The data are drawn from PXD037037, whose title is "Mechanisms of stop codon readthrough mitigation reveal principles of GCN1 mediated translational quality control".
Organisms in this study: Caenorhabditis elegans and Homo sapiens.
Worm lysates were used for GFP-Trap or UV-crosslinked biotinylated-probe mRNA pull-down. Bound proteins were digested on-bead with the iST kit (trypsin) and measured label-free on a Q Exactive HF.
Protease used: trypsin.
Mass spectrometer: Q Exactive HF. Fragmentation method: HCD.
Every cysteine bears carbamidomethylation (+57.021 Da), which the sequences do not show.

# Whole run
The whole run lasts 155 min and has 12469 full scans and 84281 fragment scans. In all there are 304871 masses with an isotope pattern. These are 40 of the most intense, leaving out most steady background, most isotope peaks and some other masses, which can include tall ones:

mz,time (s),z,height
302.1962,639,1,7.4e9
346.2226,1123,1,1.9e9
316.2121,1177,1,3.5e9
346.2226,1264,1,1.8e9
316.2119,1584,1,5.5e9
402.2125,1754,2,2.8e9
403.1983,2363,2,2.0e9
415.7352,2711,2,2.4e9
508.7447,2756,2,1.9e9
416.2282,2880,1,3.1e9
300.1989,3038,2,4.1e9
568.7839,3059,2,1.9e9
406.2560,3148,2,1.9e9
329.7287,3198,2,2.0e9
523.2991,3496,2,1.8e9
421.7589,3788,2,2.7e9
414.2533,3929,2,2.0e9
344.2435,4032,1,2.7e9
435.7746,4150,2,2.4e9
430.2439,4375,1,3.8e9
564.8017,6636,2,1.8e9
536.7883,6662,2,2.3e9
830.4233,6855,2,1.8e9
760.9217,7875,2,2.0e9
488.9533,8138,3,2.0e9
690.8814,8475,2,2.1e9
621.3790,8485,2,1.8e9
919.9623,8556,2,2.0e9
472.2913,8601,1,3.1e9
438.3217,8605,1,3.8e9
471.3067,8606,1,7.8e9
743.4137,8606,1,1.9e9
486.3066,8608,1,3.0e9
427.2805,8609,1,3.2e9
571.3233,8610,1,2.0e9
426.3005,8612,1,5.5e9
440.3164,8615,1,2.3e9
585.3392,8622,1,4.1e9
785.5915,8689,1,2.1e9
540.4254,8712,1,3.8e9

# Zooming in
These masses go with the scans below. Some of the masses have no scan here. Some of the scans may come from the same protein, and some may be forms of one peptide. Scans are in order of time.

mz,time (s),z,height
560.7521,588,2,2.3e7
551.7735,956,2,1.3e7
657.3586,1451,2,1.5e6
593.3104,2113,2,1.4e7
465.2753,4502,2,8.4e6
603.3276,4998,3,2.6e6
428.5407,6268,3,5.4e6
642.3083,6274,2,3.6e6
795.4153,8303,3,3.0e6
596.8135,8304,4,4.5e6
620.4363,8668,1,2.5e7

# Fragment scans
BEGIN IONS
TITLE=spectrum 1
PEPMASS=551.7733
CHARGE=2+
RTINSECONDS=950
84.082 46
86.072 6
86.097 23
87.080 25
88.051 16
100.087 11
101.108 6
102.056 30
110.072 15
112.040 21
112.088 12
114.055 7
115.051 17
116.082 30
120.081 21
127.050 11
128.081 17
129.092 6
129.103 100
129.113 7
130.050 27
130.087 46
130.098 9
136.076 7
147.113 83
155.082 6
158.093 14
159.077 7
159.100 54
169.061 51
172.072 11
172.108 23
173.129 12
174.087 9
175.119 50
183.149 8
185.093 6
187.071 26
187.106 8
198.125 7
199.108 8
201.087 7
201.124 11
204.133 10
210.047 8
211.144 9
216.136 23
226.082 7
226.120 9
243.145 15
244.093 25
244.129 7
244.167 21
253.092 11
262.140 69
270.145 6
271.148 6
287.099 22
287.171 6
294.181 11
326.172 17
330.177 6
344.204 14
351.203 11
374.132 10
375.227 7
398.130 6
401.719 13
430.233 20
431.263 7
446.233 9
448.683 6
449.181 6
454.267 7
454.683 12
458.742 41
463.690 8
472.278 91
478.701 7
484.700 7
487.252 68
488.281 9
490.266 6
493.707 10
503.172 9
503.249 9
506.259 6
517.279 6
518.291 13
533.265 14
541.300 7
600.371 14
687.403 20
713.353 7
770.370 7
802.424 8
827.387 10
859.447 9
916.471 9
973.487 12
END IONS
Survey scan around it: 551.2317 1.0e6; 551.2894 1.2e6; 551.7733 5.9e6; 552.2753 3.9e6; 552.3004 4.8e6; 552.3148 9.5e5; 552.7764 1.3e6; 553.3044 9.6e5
Plausible peptides:
#1 [Acetyl]-SGGGDSKPIDK (99%)
Source protein: ADP/ATP translocase (ant-1.4, G5EFU2)
Labelled peaks: y1 = 147.11; y2 = 262.14; y3 = 375.23; y4 = 472.28; y5 = 600.37; y6 = 687.40; y6^2 = 344.20; y7 = 802.42; y7^2 = 401.72; y8 = 859.45; y8^2 = 430.23; y9 = 916.47; y9^2 = 458.74; y10 = 973.49; y10^2 = 487.25; b1 = 130.05; b2 = 187.07; b3 = 244.09; b6 = 503.17; y1-H2O = 129.10; y1-NH3 = 130.09; y2-H2O = 244.13; y4-H2O = 454.27; b2-H2O = 169.06; b3-H2O = 226.08; b5-H2O = 398.13; a1 = 102.06; a2 = 159.08; internal GG = 115.05; internal GGG = 172.07; internal PI-CO = 183.15; internal SK-H2O = 198.13; internal PI = 211.14; internal SK = 216.14; internal GGGD = 287.10; internal PID = 326.17; immonium K-NH3 = 84.08; immonium L/I = 86.10; immonium K = 101.11

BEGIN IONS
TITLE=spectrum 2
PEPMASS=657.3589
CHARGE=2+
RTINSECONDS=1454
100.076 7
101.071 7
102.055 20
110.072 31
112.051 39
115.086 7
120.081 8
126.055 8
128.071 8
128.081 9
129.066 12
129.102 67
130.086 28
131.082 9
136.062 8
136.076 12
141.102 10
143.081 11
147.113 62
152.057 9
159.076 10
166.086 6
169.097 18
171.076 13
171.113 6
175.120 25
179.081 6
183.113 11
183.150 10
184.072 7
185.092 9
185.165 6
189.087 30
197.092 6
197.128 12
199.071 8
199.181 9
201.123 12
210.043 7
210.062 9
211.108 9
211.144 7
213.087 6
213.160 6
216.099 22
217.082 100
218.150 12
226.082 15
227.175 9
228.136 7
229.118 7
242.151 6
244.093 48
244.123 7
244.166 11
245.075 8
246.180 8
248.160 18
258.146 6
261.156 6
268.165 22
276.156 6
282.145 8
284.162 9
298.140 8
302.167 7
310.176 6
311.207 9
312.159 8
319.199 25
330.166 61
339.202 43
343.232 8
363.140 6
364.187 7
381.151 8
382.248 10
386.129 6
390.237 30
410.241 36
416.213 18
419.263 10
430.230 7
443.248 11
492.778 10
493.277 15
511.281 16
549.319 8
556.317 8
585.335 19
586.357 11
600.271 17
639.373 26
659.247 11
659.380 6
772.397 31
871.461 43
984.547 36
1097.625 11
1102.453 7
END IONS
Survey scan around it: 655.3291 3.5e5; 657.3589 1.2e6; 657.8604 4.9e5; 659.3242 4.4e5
Plausible peptides:
#1 SEILVDTHGSKK (99%)
Source protein: 3-hydroxyisobutyryl-CoA hydrolase, mitochondrial (hach-1, Q19278)
Labelled peaks: y1 = 147.11; y4 = 419.26; y5 = 556.32; y7 = 772.40; y8 = 871.46; y9 = 984.55; y9^2 = 492.78; y10 = 1097.63; y10^2 = 549.32; b2 = 217.08; b3 = 330.17; b4 = 443.25; y1-H2O = 129.10; y1-NH3 = 130.09; b2-H2O = 199.07; b3-H2O = 312.16; a2 = 189.09; a3 = 302.17; immonium E = 102.06; immonium H = 110.07

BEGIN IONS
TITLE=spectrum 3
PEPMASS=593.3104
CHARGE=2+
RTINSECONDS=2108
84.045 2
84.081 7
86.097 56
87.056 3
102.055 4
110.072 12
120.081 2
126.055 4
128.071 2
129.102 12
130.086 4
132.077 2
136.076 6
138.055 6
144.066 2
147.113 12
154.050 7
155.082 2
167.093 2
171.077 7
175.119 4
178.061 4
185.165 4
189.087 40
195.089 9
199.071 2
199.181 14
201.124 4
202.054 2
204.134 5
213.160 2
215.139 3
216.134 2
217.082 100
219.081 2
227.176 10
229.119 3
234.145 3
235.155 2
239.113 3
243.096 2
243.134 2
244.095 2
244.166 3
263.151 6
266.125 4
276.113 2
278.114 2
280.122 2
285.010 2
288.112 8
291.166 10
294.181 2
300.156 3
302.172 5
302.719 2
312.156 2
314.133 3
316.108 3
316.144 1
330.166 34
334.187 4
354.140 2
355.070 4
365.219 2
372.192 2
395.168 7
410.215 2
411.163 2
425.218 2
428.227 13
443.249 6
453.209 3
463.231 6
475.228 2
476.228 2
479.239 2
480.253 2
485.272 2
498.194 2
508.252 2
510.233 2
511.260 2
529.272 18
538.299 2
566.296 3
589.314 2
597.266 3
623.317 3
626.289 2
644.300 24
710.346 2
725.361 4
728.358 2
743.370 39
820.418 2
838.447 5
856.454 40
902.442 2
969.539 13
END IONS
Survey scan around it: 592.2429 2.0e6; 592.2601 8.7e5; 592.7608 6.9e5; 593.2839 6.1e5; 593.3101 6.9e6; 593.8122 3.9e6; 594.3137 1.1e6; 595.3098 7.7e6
Relative to scan 2, the neutral mass is about 128.10 Da lighter. Shared peaks include scan 2's b2, b3, b4 and y1. Moved by the same mass: that scan's y4 to 291.17 (y3 here), y5 to 428.23 (y4 here), y7 to 644.30 (y6 here), y8 to 743.37 (y7 here), y9 to 856.45 (y8 here).
Plausible peptides:
#1 SEILVDTHGSK (99%)
Source protein: 3-hydroxyisobutyryl-CoA hydrolase, mitochondrial (hach-1, Q19278)
Labelled peaks: y1 = 147.11; y2 = 234.15; y3 = 291.17; y4 = 428.23; y5 = 529.27; y6 = 644.30; y7 = 743.37; y7^2 = 372.19; y8 = 856.45; y9 = 969.54; y9^2 = 485.27; b2 = 217.08; b3 = 330.17; b4 = 443.25; y1-H2O = 129.10; y1-NH3 = 130.09; y2-H2O = 216.13; y4-H2O = 410.22; y5-H2O = 511.26; y6-H2O = 626.29; y7-H2O = 725.36; y8-H2O = 838.45; b2-H2O = 199.07; b3-H2O = 312.16; a2 = 189.09; a3 = 302.17; internal HG-CO = 167.09; internal LV-CO = 185.17; internal HG = 195.09; internal IL-CO = 199.18; internal LV = 213.16; internal EI-CO = 215.14; internal IL = 227.18; internal TH = 239.11; internal EI = 243.13; internal DTH = 354.14; internal DTHG = 411.16; internal VDTH = 453.21; immonium E-H2O = 84.05; immonium K-NH3 = 84.08; immonium L/I = 86.10; immonium E = 102.06; immonium H = 110.07

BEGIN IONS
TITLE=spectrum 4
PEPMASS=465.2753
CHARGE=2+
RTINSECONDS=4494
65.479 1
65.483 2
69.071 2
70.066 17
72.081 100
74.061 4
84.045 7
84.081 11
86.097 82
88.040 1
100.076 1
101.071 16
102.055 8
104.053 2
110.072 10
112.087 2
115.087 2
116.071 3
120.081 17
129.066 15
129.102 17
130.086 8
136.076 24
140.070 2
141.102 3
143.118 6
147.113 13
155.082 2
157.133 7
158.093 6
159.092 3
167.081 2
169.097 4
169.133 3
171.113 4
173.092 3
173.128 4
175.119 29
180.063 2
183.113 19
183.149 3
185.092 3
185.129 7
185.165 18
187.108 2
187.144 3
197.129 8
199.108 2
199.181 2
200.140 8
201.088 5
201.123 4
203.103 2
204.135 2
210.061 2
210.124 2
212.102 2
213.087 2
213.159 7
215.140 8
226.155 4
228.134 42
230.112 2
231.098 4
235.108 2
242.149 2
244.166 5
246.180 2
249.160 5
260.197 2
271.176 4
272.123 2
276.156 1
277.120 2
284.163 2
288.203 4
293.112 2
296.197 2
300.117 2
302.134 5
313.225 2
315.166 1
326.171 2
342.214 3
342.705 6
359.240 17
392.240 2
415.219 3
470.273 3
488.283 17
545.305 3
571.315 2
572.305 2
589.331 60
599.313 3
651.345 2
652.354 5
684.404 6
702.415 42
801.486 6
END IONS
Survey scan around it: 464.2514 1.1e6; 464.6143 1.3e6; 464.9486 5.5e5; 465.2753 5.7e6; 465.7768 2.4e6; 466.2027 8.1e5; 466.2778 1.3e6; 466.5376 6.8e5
Plausible peptides:
#1 GAVLTEALR (99%)
Source protein: E3 UFM1-protein ligase 1 homolog (ufl-1, Q17750)
Labelled peaks: y1 = 175.12; y2 = 288.20; y3 = 359.24; y4 = 488.28; y5 = 589.33; y6 = 702.42; y7 = 801.49; b2 = 129.07; b3 = 228.13; y1-NH3 = 158.09; y2-NH3 = 271.18; y3-NH3 = 342.21; y4-H2O = 470.27; y5-NH3 = 572.31; y6-H2O = 684.40; y6-H2O^2 = 342.71; y7-H2O^2 = 392.24; b3-H2O = 210.12; a2 = 101.07; a3 = 200.14; internal AV-CO = 143.12; internal AL-CO = 157.13; internal AV = 171.11; internal EA-CO = 173.09; internal AL = 185.13; internal VL-CO = 185.17; internal LT-CO = 187.14; internal LT-H2O = 197.13; internal EA = 201.09; internal TE-CO = 203.10; internal TE-H2O = 213.09; internal VL = 213.16; internal LT = 215.14; internal TE = 231.10; internal TEA = 302.13; internal LTEA = 415.22; immonium V = 72.08; immonium T = 74.06; immonium E-H2O = 84.05; immonium L/I = 86.10; immonium E = 102.06; immonium R-NH3 = 112.09

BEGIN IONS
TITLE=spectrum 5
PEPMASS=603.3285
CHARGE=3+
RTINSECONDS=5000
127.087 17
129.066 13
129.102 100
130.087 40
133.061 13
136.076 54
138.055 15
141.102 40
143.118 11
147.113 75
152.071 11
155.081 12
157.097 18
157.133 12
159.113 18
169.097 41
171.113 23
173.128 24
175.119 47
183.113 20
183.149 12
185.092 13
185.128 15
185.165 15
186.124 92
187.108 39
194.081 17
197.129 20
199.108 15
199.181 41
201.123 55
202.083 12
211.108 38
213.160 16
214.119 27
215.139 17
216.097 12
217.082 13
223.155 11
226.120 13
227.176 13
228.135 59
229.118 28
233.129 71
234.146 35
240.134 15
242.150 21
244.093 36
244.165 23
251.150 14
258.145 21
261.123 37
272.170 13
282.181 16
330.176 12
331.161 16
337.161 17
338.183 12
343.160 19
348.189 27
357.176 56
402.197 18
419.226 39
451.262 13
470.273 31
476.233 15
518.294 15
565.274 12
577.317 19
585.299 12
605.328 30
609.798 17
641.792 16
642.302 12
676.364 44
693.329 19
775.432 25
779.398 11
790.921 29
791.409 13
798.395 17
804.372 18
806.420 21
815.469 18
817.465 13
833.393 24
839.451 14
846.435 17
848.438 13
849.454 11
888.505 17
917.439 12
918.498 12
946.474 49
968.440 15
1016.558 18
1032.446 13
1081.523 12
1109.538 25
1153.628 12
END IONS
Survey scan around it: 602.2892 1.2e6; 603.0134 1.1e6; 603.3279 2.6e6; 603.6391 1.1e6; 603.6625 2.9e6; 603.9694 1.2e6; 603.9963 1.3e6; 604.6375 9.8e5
Plausible peptides:
#1 VQDIQAHQLVASVANSK (99%)
Source protein: E3 UFM1-protein ligase 1 homolog (ufl-1, Q17750)
Labelled peaks: y1 = 147.11; y2 = 234.15; y3 = 348.19; y4 = 419.23; y5 = 518.29; y6 = 605.33; y7 = 676.36; y8 = 775.43; y9 = 888.51; y10 = 1016.56; y11 = 1153.63; y11^2 = 577.32; y15^2 = 790.92; b2 = 228.14; b3 = 343.16; y1-H2O = 129.10; y1-NH3 = 130.09; y3-H2O = 330.18; y3-NH3 = 331.16; y4-NH3 = 402.20; y16-NH3^2 = 846.44; b2-NH3 = 211.11; b15-NH3^2 = 779.40; internal VAS-H2O = 240.13; internal VAS = 258.15; internal QAH = 337.16; internal QDI = 357.18

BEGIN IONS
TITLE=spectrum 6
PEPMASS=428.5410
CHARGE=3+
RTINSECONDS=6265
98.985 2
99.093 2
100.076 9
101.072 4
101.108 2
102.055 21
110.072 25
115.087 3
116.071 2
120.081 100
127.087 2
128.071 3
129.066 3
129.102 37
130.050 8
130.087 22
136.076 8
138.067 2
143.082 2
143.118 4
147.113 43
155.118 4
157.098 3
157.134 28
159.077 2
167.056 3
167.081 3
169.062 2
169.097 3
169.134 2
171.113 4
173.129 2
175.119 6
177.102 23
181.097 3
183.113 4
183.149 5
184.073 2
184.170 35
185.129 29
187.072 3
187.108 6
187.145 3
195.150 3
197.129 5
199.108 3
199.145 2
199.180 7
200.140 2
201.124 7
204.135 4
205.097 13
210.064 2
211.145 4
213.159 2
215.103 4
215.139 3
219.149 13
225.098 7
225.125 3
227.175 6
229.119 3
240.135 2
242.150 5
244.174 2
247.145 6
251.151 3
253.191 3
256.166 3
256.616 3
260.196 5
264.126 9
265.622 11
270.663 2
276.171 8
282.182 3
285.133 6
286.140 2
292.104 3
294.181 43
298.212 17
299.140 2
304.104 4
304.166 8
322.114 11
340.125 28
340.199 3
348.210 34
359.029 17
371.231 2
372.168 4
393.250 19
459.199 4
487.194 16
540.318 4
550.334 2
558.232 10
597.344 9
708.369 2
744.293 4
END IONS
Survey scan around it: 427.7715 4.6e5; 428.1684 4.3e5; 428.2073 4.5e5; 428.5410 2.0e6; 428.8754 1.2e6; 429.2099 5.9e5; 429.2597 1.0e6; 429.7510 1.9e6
Plausible peptides:
#1 DSHFAEGFVFK (99%)
Source protein: E3 UFM1-protein ligase 1 homolog (ufl-1, Q17750)
Labelled peaks: y1 = 147.11; y2 = 294.18; y3 = 393.25; y3^2 = 197.13; y4 = 540.32; y4^2 = 270.66; y5 = 597.34; b3 = 340.13; b4 = 487.19; b5 = 558.23; b7 = 744.29; y1-H2O = 129.10; y1-NH3 = 130.09; y2-H2O = 276.17; y6-H2O = 708.37; b3-H2O = 322.11; a4 = 459.20; internal GFV = 304.17; internal SHF = 372.17; immonium K = 101.11; immonium E = 102.06; immonium H = 110.07; immonium F = 120.08

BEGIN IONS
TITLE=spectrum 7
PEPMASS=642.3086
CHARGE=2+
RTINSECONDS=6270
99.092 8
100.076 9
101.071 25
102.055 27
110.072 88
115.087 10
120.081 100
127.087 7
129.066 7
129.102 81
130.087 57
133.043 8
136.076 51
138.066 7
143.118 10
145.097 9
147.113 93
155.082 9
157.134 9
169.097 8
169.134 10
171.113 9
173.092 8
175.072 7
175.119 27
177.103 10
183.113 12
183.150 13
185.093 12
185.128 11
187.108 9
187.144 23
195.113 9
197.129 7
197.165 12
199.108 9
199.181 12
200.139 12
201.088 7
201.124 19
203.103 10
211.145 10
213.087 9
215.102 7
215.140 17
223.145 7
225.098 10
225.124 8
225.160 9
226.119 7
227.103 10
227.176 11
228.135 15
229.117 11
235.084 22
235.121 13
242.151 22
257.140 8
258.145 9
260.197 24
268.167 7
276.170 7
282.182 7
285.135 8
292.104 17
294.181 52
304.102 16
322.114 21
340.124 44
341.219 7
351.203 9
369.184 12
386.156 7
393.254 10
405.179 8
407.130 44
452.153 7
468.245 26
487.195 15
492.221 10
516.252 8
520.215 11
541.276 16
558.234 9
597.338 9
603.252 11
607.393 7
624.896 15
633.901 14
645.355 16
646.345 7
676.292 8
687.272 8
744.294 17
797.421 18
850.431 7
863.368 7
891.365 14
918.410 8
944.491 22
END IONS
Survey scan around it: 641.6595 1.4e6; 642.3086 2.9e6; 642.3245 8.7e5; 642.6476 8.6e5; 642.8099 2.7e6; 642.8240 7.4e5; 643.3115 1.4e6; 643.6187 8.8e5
Same neutral mass as scan 6, in a different charge state and at about the same time. Recurring here: scan 6's b3, b4, b5, b7, y1, y2, y3 and y5.
Plausible peptides:
#1 DSHFAEGFVFK (99%)
Source protein: E3 UFM1-protein ligase 1 homolog (ufl-1, Q17750)
Labelled peaks: y1 = 147.11; y2 = 294.18; y3 = 393.25; y5 = 597.34; y7 = 797.42; y8 = 944.49; y9^2 = 541.28; b3 = 340.12; b4 = 487.20; b5 = 558.23; b6 = 687.27; b7 = 744.29; b8 = 891.37; y1-H2O = 129.10; y1-NH3 = 130.09; y2-H2O = 276.17; b3-H2O = 322.11; a2 = 175.07; a8 = 863.37; internal FAEG = 405.18; immonium E = 102.06; immonium H = 110.07; immonium F = 120.08

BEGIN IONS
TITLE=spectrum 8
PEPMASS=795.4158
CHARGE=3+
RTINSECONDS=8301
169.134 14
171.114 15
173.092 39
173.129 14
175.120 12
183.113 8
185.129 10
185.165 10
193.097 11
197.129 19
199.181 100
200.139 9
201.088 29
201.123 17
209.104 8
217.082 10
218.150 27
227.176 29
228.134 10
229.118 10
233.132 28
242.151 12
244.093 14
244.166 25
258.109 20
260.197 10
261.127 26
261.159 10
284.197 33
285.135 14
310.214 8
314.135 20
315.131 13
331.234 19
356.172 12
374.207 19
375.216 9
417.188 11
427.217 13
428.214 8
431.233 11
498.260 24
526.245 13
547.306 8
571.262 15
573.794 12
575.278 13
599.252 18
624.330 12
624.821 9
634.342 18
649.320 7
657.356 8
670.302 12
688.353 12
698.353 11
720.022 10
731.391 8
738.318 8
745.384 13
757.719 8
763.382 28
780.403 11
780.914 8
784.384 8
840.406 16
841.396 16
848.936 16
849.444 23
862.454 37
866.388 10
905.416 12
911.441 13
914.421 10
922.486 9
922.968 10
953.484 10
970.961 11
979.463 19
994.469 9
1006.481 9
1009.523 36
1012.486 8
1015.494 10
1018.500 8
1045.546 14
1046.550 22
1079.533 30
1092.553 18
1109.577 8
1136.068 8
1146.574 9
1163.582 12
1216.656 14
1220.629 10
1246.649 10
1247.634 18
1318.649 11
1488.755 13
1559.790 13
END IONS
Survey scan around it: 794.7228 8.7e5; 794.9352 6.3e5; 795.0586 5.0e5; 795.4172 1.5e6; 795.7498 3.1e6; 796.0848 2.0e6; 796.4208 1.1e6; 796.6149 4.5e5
Plausible peptides:
#1 LLGADAFHAGLATHFVESSELAK (99%)
Source protein: 3-hydroxyisobutyryl-CoA hydrolase, mitochondrial (hach-1, Q19278)
Labelled peaks: y2 = 218.15; y3 = 331.23; y5 = 547.31; y6 = 634.34; y7 = 763.38; y8 = 862.45; y9 = 1009.52; y10 = 1146.57; y10^2 = 573.79; y11 = 1247.63; y12 = 1318.65; y14 = 1488.76; y15 = 1559.79; y15^2 = 780.40; y16^2 = 848.94; y17^2 = 922.49; y19^2 = 1015.49; y21^2 = 1079.53; y21^3 = 720.02; y22^2 = 1136.07; y22^3 = 757.72; b2 = 227.18; b3 = 284.20; b7 = 688.35; b10 = 953.48; y2-H2O = 200.14; y2-NH3 = 201.12; y7-H2O = 745.38; y16-NH3^2 = 840.41; y19-H2O^2 = 1006.48; b13-H2O = 1220.63; b20-H2O^2 = 1018.50; a2 = 199.18; internal LGA = 242.15; internal GAD = 244.09; internal ADA = 258.11; internal GADA = 315.13; internal AFH = 356.17; y16^2 13C = 849.44

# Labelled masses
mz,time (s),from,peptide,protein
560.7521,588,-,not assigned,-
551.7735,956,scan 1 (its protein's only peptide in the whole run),[Acetyl]-SGGGDSKPIDK,ant-1.4 (rests on one peptide)
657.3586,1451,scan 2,SEILVDTHGSKK,hach-1
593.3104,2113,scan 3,SEILVDTHGSK,hach-1
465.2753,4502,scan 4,GAVLTEALR,ufl-1
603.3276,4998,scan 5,VQDIQAHQLVASVANSK,ufl-1
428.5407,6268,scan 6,DSHFAEGFVFK,ufl-1
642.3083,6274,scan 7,DSHFAEGFVFK,ufl-1
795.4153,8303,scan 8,LLGADAFHAGLATHFVESSELAK,hach-1
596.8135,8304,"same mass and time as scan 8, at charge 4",LLGADAFHAGLATHFVESSELAK,hach-1
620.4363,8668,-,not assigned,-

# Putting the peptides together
- Scans 2, 3 and 8: 3 peptides of 3-hydroxyisobutyryl-CoA hydrolase, mitochondrial (hach-1, Q19278). These scans cover residues 34-45 and 205-227 of its 386 residues.
- Scans 4, 5, 6 and 7: 3 peptides of E3 UFM1-protein ligase 1 homolog (ufl-1, Q17750). These scans cover residues 354-373 and 490-506 of its 735 residues.